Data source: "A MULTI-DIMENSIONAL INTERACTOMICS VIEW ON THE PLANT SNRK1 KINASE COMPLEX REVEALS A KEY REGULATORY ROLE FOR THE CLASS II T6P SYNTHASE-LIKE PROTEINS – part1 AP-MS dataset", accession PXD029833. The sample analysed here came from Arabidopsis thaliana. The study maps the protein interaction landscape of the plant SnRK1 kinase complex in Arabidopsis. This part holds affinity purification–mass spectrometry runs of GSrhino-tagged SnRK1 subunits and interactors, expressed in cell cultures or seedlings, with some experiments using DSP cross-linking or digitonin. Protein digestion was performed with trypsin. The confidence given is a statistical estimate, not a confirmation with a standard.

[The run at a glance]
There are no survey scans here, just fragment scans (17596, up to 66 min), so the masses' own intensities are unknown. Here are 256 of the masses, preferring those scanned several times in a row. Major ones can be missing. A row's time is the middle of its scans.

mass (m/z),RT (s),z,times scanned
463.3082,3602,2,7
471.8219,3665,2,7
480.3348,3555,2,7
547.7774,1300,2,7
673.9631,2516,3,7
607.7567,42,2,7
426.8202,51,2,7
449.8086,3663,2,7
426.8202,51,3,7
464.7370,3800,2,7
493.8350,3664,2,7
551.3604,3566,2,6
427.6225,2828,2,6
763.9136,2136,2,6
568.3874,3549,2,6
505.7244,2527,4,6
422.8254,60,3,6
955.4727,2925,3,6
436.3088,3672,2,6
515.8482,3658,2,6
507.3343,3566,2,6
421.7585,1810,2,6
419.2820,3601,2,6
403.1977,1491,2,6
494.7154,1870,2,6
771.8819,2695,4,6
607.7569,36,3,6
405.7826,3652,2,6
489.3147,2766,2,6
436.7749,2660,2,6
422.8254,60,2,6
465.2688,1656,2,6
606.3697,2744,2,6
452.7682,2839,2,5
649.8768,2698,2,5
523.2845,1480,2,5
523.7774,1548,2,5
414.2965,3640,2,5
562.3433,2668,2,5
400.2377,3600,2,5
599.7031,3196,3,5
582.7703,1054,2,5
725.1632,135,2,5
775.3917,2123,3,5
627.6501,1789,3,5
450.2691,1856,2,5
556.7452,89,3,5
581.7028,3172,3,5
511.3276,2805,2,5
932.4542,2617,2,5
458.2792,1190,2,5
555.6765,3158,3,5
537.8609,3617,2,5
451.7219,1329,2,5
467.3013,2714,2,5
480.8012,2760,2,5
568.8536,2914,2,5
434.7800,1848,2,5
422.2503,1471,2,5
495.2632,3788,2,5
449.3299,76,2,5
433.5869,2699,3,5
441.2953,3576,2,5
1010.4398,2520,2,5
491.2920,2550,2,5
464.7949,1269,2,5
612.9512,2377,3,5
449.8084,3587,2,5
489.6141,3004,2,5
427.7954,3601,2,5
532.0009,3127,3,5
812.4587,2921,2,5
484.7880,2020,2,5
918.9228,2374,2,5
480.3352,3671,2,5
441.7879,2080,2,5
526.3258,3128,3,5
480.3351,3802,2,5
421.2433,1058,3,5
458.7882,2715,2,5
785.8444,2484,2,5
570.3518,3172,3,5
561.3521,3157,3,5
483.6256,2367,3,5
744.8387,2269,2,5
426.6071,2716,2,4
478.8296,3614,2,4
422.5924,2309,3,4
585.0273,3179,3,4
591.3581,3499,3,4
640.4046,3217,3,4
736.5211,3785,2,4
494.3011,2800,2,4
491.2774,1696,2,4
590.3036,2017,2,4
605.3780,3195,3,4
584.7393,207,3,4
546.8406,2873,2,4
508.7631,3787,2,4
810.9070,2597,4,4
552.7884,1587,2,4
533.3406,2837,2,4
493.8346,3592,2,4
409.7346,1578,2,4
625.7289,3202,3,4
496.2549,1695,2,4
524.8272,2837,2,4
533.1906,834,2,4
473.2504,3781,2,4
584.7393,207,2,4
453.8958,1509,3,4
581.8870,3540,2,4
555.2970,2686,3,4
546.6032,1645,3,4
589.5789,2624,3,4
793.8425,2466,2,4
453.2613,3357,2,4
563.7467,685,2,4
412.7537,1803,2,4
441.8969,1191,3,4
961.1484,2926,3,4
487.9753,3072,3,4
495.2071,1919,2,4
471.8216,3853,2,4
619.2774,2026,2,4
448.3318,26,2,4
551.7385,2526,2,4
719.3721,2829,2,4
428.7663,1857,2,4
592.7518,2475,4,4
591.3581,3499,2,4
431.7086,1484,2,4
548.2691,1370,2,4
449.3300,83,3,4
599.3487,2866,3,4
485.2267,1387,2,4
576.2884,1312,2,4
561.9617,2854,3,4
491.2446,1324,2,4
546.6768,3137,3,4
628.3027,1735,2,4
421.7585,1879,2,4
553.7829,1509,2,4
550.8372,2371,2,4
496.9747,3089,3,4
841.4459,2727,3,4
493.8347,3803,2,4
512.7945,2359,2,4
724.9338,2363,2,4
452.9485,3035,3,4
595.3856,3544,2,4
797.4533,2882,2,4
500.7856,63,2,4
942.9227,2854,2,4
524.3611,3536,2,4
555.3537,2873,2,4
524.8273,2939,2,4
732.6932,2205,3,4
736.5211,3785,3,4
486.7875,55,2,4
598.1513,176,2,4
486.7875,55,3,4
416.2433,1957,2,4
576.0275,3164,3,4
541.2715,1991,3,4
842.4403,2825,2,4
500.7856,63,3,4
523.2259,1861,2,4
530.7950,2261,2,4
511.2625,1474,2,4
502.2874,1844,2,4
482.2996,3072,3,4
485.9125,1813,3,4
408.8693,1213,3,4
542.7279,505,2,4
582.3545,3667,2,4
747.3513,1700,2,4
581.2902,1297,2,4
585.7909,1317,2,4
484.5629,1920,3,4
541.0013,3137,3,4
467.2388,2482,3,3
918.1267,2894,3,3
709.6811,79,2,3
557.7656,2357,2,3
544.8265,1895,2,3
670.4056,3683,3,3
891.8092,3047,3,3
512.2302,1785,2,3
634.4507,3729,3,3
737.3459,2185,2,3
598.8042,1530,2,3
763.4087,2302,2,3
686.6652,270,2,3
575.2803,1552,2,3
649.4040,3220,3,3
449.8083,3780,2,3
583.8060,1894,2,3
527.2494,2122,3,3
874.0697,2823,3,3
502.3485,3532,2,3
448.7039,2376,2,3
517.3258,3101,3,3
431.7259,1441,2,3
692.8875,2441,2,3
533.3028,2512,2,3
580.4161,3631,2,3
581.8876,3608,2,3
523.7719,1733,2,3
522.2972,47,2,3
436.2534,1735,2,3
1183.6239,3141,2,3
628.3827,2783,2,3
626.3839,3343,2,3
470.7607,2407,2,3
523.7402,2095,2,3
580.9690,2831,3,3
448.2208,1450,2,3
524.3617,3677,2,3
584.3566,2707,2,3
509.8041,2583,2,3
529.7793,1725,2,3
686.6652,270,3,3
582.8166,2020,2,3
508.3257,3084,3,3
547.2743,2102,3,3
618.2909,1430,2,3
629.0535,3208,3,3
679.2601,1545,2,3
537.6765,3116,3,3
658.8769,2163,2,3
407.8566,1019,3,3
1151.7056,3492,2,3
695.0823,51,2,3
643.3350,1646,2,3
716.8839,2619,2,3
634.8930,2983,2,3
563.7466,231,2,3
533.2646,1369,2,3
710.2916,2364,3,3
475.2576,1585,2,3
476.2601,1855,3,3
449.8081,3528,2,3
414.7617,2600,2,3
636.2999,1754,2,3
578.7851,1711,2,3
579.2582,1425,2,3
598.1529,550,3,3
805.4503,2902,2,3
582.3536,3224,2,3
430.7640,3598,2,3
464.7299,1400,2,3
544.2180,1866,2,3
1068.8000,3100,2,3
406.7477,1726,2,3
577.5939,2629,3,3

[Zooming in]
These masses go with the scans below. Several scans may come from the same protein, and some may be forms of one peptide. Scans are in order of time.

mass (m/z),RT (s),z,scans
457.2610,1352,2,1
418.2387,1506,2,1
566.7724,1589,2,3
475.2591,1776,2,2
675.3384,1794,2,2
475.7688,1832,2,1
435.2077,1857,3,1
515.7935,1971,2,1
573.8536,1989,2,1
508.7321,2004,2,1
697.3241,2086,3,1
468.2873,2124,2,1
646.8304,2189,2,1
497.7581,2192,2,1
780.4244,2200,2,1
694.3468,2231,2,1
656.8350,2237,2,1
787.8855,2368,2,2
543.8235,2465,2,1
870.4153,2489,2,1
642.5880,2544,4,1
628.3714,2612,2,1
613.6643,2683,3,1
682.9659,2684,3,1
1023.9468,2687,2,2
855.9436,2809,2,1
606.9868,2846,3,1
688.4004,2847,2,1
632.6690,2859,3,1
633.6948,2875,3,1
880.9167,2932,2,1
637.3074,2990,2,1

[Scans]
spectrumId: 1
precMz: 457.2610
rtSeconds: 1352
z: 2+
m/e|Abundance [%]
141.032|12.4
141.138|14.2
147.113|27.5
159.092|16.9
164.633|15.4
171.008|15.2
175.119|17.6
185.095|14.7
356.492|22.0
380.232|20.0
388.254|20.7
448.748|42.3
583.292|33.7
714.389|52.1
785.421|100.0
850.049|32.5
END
Peptide: KAYYGLAK - confident, 99%
Source protein: Chaperone protein dnaJ GFA2, mitochondrial (GFA2, Q8GWW8)
Interpreted peaks: 147.113 y1, 388.254 y4, 714.389 y6, 785.421 y7, 583.292 b5, 448.748 p-NH3(2+)

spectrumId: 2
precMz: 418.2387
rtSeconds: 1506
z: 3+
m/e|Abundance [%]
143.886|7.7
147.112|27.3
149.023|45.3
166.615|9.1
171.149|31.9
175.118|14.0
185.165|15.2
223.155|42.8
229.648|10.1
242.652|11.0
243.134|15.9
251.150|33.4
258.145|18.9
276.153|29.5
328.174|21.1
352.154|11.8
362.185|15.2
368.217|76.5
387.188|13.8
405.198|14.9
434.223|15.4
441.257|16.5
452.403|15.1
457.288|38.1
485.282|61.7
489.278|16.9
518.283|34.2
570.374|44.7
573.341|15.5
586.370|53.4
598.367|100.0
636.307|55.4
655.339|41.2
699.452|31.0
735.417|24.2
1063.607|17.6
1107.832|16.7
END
Peptide: RLNTIHLEEK - confident, 99%
Source protein: Clathrin light chain 1 (At2g20760, Q9SKU1)
Interpreted peaks: 147.112 y1, 276.153 y2, 405.198 y3, 518.283 y4, 655.339 y5, 328.174 y5(2+), 485.282 b4, 598.367 b5, 735.417 b6, 368.217 b6(2+), 489.278 b8(2+), 258.145 y2-H2O, 387.188 y3-H2O, 457.288 a4, 570.374 a5, 223.155 internal-IH-CO, 243.134 internal-LE, 251.150 internal-IH

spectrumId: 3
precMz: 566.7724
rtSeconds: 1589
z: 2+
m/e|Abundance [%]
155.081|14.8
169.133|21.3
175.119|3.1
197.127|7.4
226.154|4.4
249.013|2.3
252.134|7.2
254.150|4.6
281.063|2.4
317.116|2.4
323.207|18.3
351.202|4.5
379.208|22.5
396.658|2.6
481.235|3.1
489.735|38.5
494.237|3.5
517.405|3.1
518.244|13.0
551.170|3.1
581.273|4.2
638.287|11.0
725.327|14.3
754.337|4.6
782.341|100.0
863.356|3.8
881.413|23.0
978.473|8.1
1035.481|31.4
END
Peptide: PGPVGSGSDFGR - confident, 99%
Source protein: Uncharacterized protein (AXX17_At3g31880, A0A178VBF3)
Interpreted peaks: 175.119 y1, 379.208 y3, 494.237 y4, 581.273 y5, 638.287 y6, 725.327 y7, 782.341 y8, 881.413 y9, 978.473 y10, 489.735 y10(2+), 1035.481 y11, 518.244 y11(2+), 155.081 b2, 252.134 b3, 351.202 b4, 754.337 b9, 323.207 a4, 169.133 internal-PV-CO, 197.127 internal-PV, 254.150 internal-GPV

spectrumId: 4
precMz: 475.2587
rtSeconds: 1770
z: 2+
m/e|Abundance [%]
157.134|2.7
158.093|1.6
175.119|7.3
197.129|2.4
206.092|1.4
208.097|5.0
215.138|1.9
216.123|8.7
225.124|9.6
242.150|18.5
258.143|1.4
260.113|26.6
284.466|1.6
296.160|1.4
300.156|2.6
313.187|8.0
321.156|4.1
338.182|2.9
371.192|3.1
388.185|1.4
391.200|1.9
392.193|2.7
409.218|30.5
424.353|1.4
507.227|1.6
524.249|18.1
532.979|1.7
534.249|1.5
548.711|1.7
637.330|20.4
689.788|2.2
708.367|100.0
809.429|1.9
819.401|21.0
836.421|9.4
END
Peptide: LQAIDAYR - confident, 99%
Source protein: Uncharacterized protein (At2g45520, A0A178VWY9)
Interpreted peaks: 175.119 y1, 338.182 y2, 409.218 y3, 524.249 y4, 637.330 y5, 708.367 y6, 836.421 y7, 242.150 b2, 313.187 b3, 158.093 y1-NH3, 321.156 y2-NH3, 392.193 y3-NH3, 819.401 y7-NH3, 225.124 b2-NH3, 296.160 b3-NH3, 300.156 internal-AID, 371.192 internal-AIDA

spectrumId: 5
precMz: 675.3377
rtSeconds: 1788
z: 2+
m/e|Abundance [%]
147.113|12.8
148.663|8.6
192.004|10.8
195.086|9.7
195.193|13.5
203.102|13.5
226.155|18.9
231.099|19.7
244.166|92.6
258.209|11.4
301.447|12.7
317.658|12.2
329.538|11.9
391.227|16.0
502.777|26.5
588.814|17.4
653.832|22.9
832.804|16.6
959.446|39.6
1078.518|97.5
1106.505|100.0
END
Peptide: TEDTLRENFPK - confident, 99%
Source protein: Uncharacterized protein (At2g45520, A0A178VWY9)
Interpreted peaks: 147.113 y1, 244.166 y2, 391.227 y3, 317.658 y5(2+), 502.777 y8(2+), 231.099 b2, 959.446 b8, 1106.505 b9, 226.155 y2-H2O, 203.102 a2, 1078.518 a9

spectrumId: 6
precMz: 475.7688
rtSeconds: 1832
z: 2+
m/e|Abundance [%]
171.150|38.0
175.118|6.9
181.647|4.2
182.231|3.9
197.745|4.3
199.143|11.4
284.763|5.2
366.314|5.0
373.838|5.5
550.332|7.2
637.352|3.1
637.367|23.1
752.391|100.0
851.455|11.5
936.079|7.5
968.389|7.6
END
Peptide: VVDSLYVR - confident, 99%
Source protein: 26S proteasome non-ATPase regulatory subunit 11 homolog (RPN6, Q9LP45)
Interpreted peaks: 175.118 y1, 550.332 y4, 637.367 y5, 752.391 y6, 851.455 y7, 199.143 b2, 171.150 a2

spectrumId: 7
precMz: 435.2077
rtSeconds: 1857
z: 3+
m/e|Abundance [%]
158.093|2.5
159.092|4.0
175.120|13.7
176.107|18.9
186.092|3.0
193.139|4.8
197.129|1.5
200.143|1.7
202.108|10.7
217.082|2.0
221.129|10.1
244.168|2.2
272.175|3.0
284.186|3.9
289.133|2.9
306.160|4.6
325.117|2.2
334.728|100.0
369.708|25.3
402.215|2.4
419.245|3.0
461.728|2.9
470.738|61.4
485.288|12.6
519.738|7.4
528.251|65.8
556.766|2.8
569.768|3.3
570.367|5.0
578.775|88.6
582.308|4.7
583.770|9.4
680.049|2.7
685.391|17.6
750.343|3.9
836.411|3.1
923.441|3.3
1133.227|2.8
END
Peptide: FTDSDRYIMR - confident, 99%
Source protein: Small ribosomal subunit protein eS28z/eS28y (RPS28A, Q9SR73)
Interpreted peaks: 175.120 y1, 306.160 y2, 419.245 y3, 582.308 y4, 369.708 y5(2+), 470.738 y7(2+), 528.251 y8(2+), 578.775 y9(2+), 158.093 y1-NH3, 289.133 y2-NH3, 402.215 y3-NH3, 836.411 y6-NH3, 923.441 y7-NH3, 461.728 y7-H2O(2+), 519.738 y8-NH3(2+), 569.768 y9-H2O(2+), 221.129 a2, 217.082 internal-TD

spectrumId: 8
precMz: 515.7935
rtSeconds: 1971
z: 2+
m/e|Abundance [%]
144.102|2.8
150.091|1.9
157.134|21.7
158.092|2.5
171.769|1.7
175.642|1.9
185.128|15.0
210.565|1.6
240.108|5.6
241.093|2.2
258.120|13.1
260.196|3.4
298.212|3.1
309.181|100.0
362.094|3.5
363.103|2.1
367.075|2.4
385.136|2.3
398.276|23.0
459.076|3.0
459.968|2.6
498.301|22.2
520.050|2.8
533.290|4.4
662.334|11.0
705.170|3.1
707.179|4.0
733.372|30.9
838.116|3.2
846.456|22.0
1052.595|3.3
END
Peptide: ALLAEDSALK - confident, 99%
Source protein: Succinate dehydrogenase subunit 7B, mitochondrial (SDH7B, Q3E870)
Interpreted peaks: 260.196 y2, 533.290 y5, 662.334 y6, 733.372 y7, 846.456 y8, 185.128 b2, 298.212 b3, 157.134 a2

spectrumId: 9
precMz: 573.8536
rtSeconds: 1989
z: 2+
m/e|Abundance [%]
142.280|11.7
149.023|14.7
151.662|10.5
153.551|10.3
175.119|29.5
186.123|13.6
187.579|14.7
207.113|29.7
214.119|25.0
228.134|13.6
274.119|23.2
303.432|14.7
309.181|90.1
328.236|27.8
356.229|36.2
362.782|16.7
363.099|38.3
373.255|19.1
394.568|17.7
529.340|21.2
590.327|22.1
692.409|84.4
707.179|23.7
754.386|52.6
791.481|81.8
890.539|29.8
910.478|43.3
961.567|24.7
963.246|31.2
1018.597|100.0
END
Peptide: KGAVVYGVVVR - confident, 99%
Source protein: Large ribosomal subunit protein uL14mz (HLP, Q93Z17)
Interpreted peaks: 175.119 y1, 373.255 y3, 529.340 y5, 692.409 y6, 791.481 y7, 890.539 y8, 961.567 y9, 1018.597 y10, 186.123 b2, 356.229 b4, 328.236 a4, 228.134 internal-GAV

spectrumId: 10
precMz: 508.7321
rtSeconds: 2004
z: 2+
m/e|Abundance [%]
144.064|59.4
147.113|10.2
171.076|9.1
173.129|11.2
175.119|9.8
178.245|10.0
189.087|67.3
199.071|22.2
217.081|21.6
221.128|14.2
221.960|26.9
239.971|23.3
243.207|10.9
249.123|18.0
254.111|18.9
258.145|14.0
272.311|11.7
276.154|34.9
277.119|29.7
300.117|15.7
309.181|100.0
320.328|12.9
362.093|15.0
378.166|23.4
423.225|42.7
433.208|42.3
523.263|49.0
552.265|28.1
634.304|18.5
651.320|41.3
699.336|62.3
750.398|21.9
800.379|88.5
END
Peptide: DTTFEFEK - confident, 99%
Source protein: Probable ribosome biogenesis protein RLP24 (RPL24C, O22165)
Interpreted peaks: 147.113 y1, 276.154 y2, 423.225 y3, 552.265 y4, 699.336 y5, 800.379 y6, 217.081 b2, 258.145 y2-H2O, 199.071 b2-H2O, 300.117 b3-H2O, 189.087 a2, 221.128 internal-TF-CO, 249.123 internal-TF, 277.119 internal-FE, 378.166 internal-TFE

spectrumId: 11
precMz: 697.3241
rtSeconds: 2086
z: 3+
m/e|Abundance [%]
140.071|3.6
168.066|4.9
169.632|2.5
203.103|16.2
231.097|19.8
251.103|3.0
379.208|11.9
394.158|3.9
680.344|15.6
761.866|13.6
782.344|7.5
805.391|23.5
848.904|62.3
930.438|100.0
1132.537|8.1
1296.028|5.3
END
Compared with scan 3, the neutral mass is about 957.42 Da heavier. The peaks in common include that scan's y3 and y8. Shifted by that mass: scan 3's y1 to 1132.537 (y12 here).
Peptide: TEYSSYARPGPVGSGSDFGR - probable, 90%
Source protein: Uncharacterized protein (AXX17_At3g31880, A0A178VBF3)
Interpreted peaks: 379.208 y3, 782.344 y8, 1132.537 y12, 680.344 y14(2+), 761.866 y15(2+), 805.391 y16(2+), 848.904 y17(2+), 930.438 y18(2+), 231.097 b2, 394.158 b3, 203.103 a2, 251.103 internal-YS

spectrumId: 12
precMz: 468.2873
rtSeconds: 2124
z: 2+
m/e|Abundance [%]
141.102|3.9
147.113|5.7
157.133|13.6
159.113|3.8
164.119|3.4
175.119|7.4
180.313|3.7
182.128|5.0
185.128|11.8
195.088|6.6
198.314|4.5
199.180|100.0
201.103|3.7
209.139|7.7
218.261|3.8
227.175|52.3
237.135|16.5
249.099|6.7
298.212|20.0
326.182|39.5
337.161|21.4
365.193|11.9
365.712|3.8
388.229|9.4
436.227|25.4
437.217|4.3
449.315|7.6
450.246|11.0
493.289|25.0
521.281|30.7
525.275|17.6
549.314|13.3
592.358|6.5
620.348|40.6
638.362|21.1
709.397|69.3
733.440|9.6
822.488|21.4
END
Peptide: ILALAQHVA - confident, 99%
Source protein: Large ribosomal subunit protein uL14mz (HLP, Q93Z17)
Interpreted peaks: 326.182 y3, 525.275 y5, 638.362 y6, 709.397 y7, 822.488 y8, 227.175 b2, 298.212 b3, 436.227 y4-H2O, 437.217 y4-NH3, 365.712 b7-NH3(2+), 199.180 a2, 157.133 internal-LA-CO, 185.128 internal-LA, 209.139 internal-HV-CO, 237.135 internal-HV, 337.161 internal-AQH, 365.193 internal-QHV, 450.246 internal-LAQH

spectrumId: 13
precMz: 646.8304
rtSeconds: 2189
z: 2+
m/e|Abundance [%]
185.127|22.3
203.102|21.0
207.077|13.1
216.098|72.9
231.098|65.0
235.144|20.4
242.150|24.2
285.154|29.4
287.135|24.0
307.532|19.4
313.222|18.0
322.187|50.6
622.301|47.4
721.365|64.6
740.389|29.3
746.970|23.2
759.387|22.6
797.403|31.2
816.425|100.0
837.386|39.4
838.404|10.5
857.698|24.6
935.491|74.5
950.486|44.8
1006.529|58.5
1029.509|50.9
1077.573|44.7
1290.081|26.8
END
Peptide: SQAATIVANDFR - confident, 99%
Source protein: AUGMIN subunit 1 (AUG1, F4IK01)
Interpreted peaks: 322.187 y2, 622.301 y5, 721.365 y6, 935.491 y8, 1006.529 y9, 1077.573 y10, 216.098 b2, 287.135 b3, 816.425 y7-H2O, 285.154 internal-VAN

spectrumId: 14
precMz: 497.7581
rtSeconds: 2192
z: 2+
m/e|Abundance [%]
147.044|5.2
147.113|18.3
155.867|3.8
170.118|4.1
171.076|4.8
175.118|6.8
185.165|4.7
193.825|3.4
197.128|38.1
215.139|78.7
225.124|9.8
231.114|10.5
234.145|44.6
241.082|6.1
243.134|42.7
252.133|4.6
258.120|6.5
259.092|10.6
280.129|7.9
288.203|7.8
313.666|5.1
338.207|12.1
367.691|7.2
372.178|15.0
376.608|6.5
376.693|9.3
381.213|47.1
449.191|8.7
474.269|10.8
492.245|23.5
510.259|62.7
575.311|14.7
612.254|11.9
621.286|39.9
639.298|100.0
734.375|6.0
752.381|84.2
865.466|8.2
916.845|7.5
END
Peptide: ELLEEFSK - confident, 99%
Source protein: Chaperone protein dnaJ GFA2, mitochondrial (GFA2, Q8GWW8)
Interpreted peaks: 147.113 y1, 234.145 y2, 381.213 y3, 510.259 y4, 639.298 y5, 752.381 y6, 376.693 y6(2+), 865.466 y7, 243.134 b2, 492.245 y4-H2O, 621.286 y5-H2O, 734.375 y6-H2O, 367.691 y6-H2O(2+), 225.124 b2-H2O, 338.207 b3-H2O, 215.139 a2, 241.082 internal-EE-H2O, 259.092 internal-EE, 372.178 internal-LEE

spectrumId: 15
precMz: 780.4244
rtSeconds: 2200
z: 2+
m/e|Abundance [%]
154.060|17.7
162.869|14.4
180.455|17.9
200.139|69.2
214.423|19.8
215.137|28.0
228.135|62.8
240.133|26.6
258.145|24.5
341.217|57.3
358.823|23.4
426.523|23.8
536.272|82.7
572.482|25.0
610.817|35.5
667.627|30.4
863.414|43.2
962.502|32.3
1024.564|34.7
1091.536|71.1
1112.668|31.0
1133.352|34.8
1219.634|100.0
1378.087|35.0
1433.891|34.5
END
Peptide: NLIKEVAGQAPYEK - probable, 90%
Source protein: Large ribosomal subunit protein eL36x (RPL36C, Q9LZ57) (or a close relative)
Interpreted peaks: 536.272 y4, 863.414 y8, 962.502 y9, 1091.536 y10, 1219.634 y11, 228.135 b2, 341.217 b3, 1024.564 b10, 258.145 y2-H2O, 200.139 a2

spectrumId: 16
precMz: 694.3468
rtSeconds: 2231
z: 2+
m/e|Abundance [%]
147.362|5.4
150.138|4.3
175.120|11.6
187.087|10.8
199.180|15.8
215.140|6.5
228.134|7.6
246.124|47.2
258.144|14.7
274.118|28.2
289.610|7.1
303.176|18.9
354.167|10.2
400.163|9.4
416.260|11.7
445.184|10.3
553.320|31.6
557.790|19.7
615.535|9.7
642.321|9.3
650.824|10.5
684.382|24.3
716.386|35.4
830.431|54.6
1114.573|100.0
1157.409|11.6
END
Peptide: SWGNINYHLQR - confident, 99%
Source protein: hypothetical protein (AT9943_LOCUS3255, A0A7G2DYW4)
Interpreted peaks: 175.120 y1, 303.176 y2, 416.260 y3, 553.320 y4, 716.386 y5, 830.431 y6, 1114.573 y9, 557.790 y9(2+), 650.824 y10(2+), 274.118 b2, 445.184 b4, 642.321 y10-NH3(2+), 246.124 a2, 228.134 internal-NI

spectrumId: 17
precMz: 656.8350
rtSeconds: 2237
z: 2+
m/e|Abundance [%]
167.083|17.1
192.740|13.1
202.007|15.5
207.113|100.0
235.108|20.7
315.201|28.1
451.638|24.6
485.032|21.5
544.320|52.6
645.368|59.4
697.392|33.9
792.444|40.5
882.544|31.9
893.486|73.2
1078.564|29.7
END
Peptide: SFGQTFTGAQLR - probable, 90%
Source protein: Expansin-A1 (EXPA1, Q9C554)
Interpreted peaks: 544.320 y5, 645.368 y6, 792.444 y7, 893.486 y8, 1078.564 y10, 235.108 b2, 207.113 a2

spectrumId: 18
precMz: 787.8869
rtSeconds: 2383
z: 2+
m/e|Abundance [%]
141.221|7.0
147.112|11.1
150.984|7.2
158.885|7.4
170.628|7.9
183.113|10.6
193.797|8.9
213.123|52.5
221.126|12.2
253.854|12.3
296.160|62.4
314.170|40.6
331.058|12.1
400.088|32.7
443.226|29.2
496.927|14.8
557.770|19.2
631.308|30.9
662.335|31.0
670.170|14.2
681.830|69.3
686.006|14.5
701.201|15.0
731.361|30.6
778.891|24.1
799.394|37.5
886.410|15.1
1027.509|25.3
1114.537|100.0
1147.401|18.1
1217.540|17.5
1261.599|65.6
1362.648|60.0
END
Peptide: [+42.0106]-AVTFSDLHTEEGVK - confident, 99%
Source protein: Elongation factor 1-beta 2 (At5g19510, Q9SCX3)
Interpreted peaks: 147.112 y1, 662.335 y6, 799.394 y7, 1027.509 y9, 1114.537 y10, 557.770 y10(2+), 1261.599 y11, 631.308 y11(2+), 1362.648 y12, 681.830 y12(2+), 731.361 y13(2+), 213.123 b2, 314.170 b3, 296.160 b3-H2O, 443.226 b4-H2O, 778.891 p-H2O(2+)

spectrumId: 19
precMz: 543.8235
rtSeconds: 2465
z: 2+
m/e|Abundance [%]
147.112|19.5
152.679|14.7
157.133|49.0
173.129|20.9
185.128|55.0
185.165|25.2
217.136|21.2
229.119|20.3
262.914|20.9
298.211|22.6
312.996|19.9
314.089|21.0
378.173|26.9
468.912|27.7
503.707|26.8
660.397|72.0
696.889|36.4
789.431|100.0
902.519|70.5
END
Peptide: LALETIDLAK - probable, 90%
Source protein: At2g32600/T26B15.16 (At2g32600, O80897)
Interpreted peaks: 147.112 y1, 660.397 y6, 789.431 y7, 902.519 y8, 185.128 b2, 298.211 b3, 157.133 a2, 229.119 internal-ID

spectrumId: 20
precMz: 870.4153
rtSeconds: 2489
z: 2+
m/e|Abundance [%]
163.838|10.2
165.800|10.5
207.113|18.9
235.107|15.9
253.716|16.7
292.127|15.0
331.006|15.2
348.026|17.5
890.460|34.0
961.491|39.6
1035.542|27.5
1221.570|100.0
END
Peptide: SFGNLMEASNTNDLVK - probable, 90%
Source protein: Protein OXIDATIVE STRESS 3 LIKE 5 (O3L5, Q9SV19)
Interpreted peaks: 890.460 y8, 961.491 y9, 1221.570 y11, 235.107 b2, 292.127 b3, 207.113 a2

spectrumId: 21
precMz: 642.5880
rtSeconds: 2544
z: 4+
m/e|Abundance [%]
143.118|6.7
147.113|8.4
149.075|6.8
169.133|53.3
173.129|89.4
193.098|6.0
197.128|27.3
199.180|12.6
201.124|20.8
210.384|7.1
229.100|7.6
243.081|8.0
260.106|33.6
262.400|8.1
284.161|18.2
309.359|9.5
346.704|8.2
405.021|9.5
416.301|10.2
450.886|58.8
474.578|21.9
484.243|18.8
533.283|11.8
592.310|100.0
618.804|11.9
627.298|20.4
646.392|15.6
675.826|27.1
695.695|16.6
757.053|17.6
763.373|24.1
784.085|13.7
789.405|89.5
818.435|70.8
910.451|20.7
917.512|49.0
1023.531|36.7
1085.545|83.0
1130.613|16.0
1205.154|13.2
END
Peptide: SLPVSLSDSHYLHNVVGDTEIRK at M+1 - probable, 90%
Source protein: Mediator of RNA polymerase II transcription subunit 19a (MED19A, Q9FMP0)
Interpreted peaks: 147.113 y1, 416.301 y3, 646.392 y5, 818.435 y7, 917.512 y8, 1130.613 y10, 1085.545 y19(2+), 757.053 y20(3+), 789.405 y21(3+), 592.310 y21(4+), 201.124 b2, 173.129 a2, 169.133 internal-PV-CO, 197.128 internal-PV, 284.161 internal-PVS

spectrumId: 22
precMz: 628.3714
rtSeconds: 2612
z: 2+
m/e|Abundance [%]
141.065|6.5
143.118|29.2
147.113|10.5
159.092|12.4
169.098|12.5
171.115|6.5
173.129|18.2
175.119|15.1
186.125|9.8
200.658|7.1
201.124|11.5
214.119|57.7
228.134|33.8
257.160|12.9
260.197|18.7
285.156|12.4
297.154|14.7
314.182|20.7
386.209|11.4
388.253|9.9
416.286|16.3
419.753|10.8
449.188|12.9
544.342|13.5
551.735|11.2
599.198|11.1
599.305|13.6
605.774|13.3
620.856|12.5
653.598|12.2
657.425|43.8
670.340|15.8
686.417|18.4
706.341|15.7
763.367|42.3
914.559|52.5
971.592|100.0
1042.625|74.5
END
Peptide: GGVAGGSILQGVLK - confident, 99%
Source protein: a variant or close relative of protein-synthesizing GTPase (At1g04170, A0A384KBB6)
Interpreted peaks: 147.113 y1, 260.197 y2, 416.286 y4, 544.342 y5, 657.425 y6, 914.559 y9, 971.592 y10, 1042.625 y11, 214.119 b3, 285.156 b4, 599.305 b8, 186.125 a3, 257.160 a4, 173.129 internal-SI-CO, 201.124 internal-SI, 228.134 internal-GVA

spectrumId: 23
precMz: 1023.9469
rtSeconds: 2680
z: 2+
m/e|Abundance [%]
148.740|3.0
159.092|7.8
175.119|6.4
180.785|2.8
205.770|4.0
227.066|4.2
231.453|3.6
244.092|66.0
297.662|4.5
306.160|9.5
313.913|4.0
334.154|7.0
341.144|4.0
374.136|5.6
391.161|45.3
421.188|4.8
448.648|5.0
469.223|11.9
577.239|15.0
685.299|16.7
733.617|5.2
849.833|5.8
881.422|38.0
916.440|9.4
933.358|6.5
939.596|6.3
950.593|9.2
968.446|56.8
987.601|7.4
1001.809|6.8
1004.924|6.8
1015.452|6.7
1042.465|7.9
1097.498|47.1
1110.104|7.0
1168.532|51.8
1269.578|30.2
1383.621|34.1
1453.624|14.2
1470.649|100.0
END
Peptide: DQFWSNTAESPVSEYMR - confident, 99%
Source protein: Protein HAIKU1 (IKU1, O82170)
Interpreted peaks: 175.119 y1, 306.160 y2, 469.223 y3, 685.299 y5, 881.422 y7, 968.446 y8, 1097.498 y9, 1168.532 y10, 1269.578 y11, 1383.621 y12, 1470.649 y13, 244.092 b2, 391.161 b3, 577.239 b4, 1453.624 y13-NH3, 227.066 b2-NH3, 374.136 b3-NH3, 334.154 internal-FW, 421.188 internal-FWS, 159.092 imm(W)

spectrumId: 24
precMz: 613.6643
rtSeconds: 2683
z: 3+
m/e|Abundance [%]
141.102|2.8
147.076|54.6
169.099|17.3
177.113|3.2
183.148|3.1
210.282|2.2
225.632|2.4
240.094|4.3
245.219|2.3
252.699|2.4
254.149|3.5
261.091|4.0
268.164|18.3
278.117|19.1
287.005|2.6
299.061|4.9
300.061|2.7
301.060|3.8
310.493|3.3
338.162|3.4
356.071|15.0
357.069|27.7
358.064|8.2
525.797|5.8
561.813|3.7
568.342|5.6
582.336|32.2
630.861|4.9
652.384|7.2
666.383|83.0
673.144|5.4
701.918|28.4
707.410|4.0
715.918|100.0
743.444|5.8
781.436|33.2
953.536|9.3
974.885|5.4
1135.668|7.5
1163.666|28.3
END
Peptide: KGWTARPGVPIPAVMMQ - confident, 99%
Source protein: Uncharacterized protein (At2g45520, A0A178VWY9)
Interpreted peaks: 147.076 y1, 278.117 y2, 953.536 b9, 525.797 b10(2+), 1163.666 b11, 582.336 b11(2+), 630.861 b12(2+), 666.383 b13(2+), 715.918 b14(2+), 781.436 b15(2+), 261.091 y2-NH3, 169.099 b2-NH3, 707.410 b14-NH3(2+), 1135.668 a11, 254.149 internal-PGV, 268.164 internal-PAV

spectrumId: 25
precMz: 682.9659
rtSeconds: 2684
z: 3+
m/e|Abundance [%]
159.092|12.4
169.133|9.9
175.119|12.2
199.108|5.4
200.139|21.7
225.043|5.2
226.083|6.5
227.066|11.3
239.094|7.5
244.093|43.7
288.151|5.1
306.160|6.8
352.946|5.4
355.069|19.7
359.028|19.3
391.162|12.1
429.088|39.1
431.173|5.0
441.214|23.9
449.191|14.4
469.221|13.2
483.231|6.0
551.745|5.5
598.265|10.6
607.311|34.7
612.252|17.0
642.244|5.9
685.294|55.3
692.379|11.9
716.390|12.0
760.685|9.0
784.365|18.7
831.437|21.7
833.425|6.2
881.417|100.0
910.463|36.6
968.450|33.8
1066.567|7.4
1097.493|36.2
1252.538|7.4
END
Same neutral mass as scan 23, at another charge and at about the same time. Recurring here: scan 23's b3, y1, y2, y3, y5, y7, y8 and y9.
Peptide: DQFWSNTAESPVSEYMR - confident, 99%
Source protein: Protein HAIKU1 (IKU1, O82170)
Interpreted peaks: 175.119 y1, 306.160 y2, 469.221 y3, 598.265 y4, 685.294 y5, 784.365 y6, 881.417 y7, 441.214 y7(2+), 968.450 y8, 1097.493 y9, 244.093 b2, 391.162 b3, 288.151 y2-H2O, 1252.538 y11-NH3, 226.083 b2-H2O, 227.066 b2-NH3, 159.092 imm(W)

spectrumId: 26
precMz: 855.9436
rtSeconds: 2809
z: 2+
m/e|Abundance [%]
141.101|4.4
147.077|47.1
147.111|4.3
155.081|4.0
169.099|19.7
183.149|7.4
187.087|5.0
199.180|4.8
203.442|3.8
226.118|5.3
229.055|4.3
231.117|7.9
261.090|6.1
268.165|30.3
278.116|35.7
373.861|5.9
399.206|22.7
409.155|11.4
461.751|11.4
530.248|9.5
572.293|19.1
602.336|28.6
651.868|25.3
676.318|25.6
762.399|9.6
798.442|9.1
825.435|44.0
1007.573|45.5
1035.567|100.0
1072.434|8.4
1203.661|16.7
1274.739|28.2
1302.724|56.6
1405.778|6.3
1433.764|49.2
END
Relative to scan 24, this peptide measures about 128.10 Da lighter. Recurring here: that scan's y1 and y2. Moved by the same mass, divided by the ion's charge: scan 24's b9 to 825.435 (b8 here), b10(2+) to 461.751 (b9(2+) here), b11 to 1035.567 (b10 here), b13(2+) to 602.336 (b12(2+) here), b14(2+) to 651.868 (b13(2+) here).
Peptide: GWTARPGVPIPAVMMQ - confident, 99%
Source protein: Uncharacterized protein (At2g45520, A0A178VWY9)
Interpreted peaks: 147.077 y1, 278.116 y2, 409.155 y3, 676.318 y6, 572.293 b5, 825.435 b8, 461.751 b9(2+), 1035.567 b10, 1203.661 b12, 602.336 b12(2+), 1302.724 b13, 651.868 b13(2+), 1433.764 b14, 261.090 y2-NH3, 1007.573 a10, 1274.739 a13, 1405.778 a14, 155.081 internal-PG, 231.117 internal-VM, 268.165 internal-PAV, 399.206 internal-PAVM, 530.248 internal-PAVMM

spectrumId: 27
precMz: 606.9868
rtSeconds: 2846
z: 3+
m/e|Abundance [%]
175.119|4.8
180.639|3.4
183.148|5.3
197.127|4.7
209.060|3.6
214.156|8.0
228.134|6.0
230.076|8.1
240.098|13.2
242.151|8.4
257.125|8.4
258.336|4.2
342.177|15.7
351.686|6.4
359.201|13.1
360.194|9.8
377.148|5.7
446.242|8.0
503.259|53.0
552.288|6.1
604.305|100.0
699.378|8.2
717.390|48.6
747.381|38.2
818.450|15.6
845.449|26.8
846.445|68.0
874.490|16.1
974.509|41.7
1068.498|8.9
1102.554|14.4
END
Peptide: NDFR[+14.0157]SIVQQLTGSPSR - probable, 85%
Source protein: Protein HAIKU1 (IKU1, O82170)
Interpreted peaks: 175.119 y1, 359.201 y3, 446.242 y4, 503.259 y5, 604.305 y6, 717.390 y7, 845.449 y8, 230.076 b2, 377.148 b3, 747.381 b6, 846.445 b7, 974.509 b8, 1102.554 b9, 342.177 y3-NH3, 699.378 y7-H2O, 818.450 a7, 214.156 internal-QL-CO, 228.134 internal-VQ, 242.151 internal-QL, 257.125 internal-QQ

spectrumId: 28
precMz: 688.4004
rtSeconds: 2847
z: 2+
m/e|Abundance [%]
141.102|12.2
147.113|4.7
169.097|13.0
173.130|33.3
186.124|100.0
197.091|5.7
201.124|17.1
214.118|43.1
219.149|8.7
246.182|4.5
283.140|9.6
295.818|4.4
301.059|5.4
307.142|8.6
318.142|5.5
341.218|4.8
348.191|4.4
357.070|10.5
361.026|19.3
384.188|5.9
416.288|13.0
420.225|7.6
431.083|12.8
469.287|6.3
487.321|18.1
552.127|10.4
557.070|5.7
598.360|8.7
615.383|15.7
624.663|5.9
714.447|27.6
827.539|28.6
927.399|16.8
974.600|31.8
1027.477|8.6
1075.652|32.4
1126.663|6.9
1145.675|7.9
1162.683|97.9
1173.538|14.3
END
Peptide: NVSTFLVQAGLVK - confident, 99%
Source protein: Protein translation factor SUI1 homolog 1 (At4g27130, P41568) (or a close relative)
Interpreted peaks: 147.113 y1, 246.182 y2, 416.288 y4, 487.321 y5, 615.383 y6, 714.447 y7, 827.539 y8, 974.600 y9, 1075.652 y10, 1162.683 y11, 214.118 b2, 598.360 y6-NH3, 197.091 b2-NH3, 283.140 b3-H2O, 384.188 b4-H2O, 186.124 a2, 341.218 internal-LVQ

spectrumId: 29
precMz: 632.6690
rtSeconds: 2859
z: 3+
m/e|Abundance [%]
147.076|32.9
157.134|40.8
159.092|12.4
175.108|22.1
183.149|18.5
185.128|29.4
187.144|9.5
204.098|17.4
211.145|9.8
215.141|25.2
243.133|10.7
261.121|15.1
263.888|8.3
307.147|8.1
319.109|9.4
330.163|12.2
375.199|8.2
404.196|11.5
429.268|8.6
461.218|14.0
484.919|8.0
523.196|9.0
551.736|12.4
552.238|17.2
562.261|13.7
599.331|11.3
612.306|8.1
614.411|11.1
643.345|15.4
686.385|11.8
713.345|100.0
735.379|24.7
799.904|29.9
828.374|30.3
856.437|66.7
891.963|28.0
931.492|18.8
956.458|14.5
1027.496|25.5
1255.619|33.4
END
Peptide: LALETIDLAKDPYFMR - confident, 99%
Source protein: At2g32600/T26B15.16 (At2g32600, O80897)
Interpreted peaks: 713.345 y5, 828.374 y6, 956.458 y7, 1027.496 y8, 1255.619 y10, 735.379 y12(2+), 799.904 y13(2+), 856.437 y14(2+), 891.963 y15(2+), 185.128 b2, 157.134 a2, 187.144 internal-TI-CO, 215.141 internal-TI, 243.133 internal-LE

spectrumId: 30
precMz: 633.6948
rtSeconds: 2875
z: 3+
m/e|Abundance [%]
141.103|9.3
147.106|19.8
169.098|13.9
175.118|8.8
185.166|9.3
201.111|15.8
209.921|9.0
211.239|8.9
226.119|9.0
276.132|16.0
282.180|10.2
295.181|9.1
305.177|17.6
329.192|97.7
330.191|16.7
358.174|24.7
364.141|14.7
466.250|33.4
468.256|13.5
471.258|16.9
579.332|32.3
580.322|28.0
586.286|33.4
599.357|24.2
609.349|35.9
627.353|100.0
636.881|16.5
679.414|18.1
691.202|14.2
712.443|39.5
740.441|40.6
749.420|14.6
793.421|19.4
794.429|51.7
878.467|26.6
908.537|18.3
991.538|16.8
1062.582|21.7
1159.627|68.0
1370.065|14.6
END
Peptide: RIGVNSIPAIEEVNIFK - probable, 90%
Source protein: Basic transcription factor 3 (BTF3, Q9SMW7)
Interpreted peaks: 749.420 y6, 878.467 y7, 991.538 y8, 1062.582 y9, 1159.627 y10, 580.322 y10(2+), 627.353 b6, 740.441 b7, 908.537 b9, 609.349 b6-H2O, 305.177 b6-H2O(2+), 712.443 a7, 282.180 internal-IPA, 358.174 internal-GVNS

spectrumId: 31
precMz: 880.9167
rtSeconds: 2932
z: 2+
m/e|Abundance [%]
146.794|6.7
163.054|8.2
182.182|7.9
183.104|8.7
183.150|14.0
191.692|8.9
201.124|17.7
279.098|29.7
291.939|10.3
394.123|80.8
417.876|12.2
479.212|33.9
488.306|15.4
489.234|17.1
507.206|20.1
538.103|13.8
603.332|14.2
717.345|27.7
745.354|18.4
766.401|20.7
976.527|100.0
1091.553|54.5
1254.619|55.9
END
Peptide: YDDLYDPLYDLDIK - confident, 99%
Source protein: Cytochrome b-c1 complex subunit 7-2, mitochondrial (QCR7-2, F4JWS8)
Interpreted peaks: 488.306 y4, 603.332 y5, 766.401 y6, 976.527 y8, 1091.553 y9, 1254.619 y10, 279.098 b2, 394.123 b3, 507.206 b4, 479.212 a4, 489.234 internal-LYDP, 717.345 internal-PLYDLD

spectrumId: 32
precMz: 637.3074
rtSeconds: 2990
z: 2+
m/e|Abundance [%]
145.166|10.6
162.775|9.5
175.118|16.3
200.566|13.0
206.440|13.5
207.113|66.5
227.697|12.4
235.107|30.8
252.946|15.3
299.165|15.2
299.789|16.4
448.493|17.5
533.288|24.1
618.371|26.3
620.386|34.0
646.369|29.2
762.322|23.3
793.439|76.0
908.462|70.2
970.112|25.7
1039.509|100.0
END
Peptide: AYMDFLNMIR - confident, 99%
Source protein: U5 small nuclear ribonucleoprotein TSSC4 (At5g13970, A0A5S9Y4B0)
Interpreted peaks: 175.118 y1, 533.288 y4, 646.369 y5, 793.439 y6, 908.462 y7, 1039.509 y8, 235.107 b2, 207.113 a2

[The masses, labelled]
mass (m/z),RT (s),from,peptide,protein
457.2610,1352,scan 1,KAYYGLAK,GFA2
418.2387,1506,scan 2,RLNTIHLEEK,At2g20760
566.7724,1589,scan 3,PGPVGSGSDFGR,Uncharacterized protein (A0A178VBF3)
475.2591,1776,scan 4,LQAIDAYR,Uncharacterized protein (A0A178VWY9)
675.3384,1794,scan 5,TEDTLRENFPK,Uncharacterized protein (A0A178VWY9)
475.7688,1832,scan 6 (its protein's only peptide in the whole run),VVDSLYVR,RPN6 (rests on one peptide)
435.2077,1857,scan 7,FTDSDRYIMR,RPS28A
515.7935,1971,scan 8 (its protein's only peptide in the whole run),ALLAEDSALK,SDH7B (rests on one peptide)
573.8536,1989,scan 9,KGAVVYGVVVR,HLP
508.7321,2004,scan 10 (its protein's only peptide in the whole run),DTTFEFEK,RPL24C (rests on one peptide)
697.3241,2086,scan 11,TEYSSYARPGPVGSGSDFGR,Uncharacterized protein (A0A178VBF3)
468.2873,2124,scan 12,ILALAQHVA,HLP
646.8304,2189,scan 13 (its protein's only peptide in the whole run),SQAATIVANDFR,AUG1 (rests on one peptide)
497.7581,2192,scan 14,ELLEEFSK,GFA2
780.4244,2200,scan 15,NLIKEVAGQAPYEK,RPL36C (or a close relative)
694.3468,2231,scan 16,SWGNINYHLQR,hypothetical protein (A0A7G2DYW4)
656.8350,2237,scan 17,SFGQTFTGAQLR,EXPA1
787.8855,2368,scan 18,[+42.0106]-AVTFSDLHTEEGVK,At5g19510
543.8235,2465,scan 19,LALETIDLAK,At2g32600/T26B15.16 (O80897)
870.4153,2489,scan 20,SFGNLMEASNTNDLVK,O3L5
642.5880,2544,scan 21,SLPVSLSDSHYLHNVVGDTEIRK at M+1,MED19A
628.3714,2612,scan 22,GGVAGGSILQGVLK,a variant or close relative of protein-synthesizing GTPase (A0A384KBB6)
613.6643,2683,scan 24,KGWTARPGVPIPAVMMQ,Uncharacterized protein (A0A178VWY9)
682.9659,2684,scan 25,DQFWSNTAESPVSEYMR,IKU1
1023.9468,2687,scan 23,DQFWSNTAESPVSEYMR,IKU1
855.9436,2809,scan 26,GWTARPGVPIPAVMMQ,Uncharacterized protein (A0A178VWY9)
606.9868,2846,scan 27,NDFR[+14.0157]SIVQQLTGSPSR,IKU1
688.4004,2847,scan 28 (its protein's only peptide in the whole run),NVSTFLVQAGLVK,At4g27130 (or a close relative) (rests on one peptide)
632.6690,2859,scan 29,LALETIDLAKDPYFMR,At2g32600/T26B15.16 (O80897)
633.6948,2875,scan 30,RIGVNSIPAIEEVNIFK,BTF3
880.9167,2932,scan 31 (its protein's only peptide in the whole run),YDDLYDPLYDLDIK,QCR7-2 (rests on one peptide)
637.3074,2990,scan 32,AYMDFLNMIR,U5 small nuclear ribonucleoprotein TSSC4 (A0A5S9Y4B0)

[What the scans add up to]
- Scans 1 and 14: 2 peptides of Chaperone protein dnaJ GFA2, mitochondrial (GFA2, Q8GWW8). These scans cover residues 112-119 and 433-440 of its 456 residues.
- Scans 3 and 11: 2 peptides of Uncharacterized protein (AXX17_At3g31880, A0A178VBF3). These scans cover residues 77-96 of its 312 residues.
- Scans 4, 5, 24 and 26: 4 peptides of Uncharacterized protein (At2g45520, A0A178VWY9). These scans cover residues 133-143, 179-186 and 189-205 of its 205 residues.
- Scans 9 and 12: 2 peptides of Large ribosomal subunit protein uL14mz (HLP, Q93Z17). These scans cover residues 98-108 and 165-173 of its 173 residues.
- Scans 19 and 29: 2 peptides of At2g32600/T26B15.16 (At2g32600, O80897). These scans cover residues 31-46 of its 277 residues.
- Scans 23, 25 and 27: 2 peptides of Protein HAIKU1 (IKU1, O82170). These scans cover residues 53-68 and 140-156 of its 402 residues.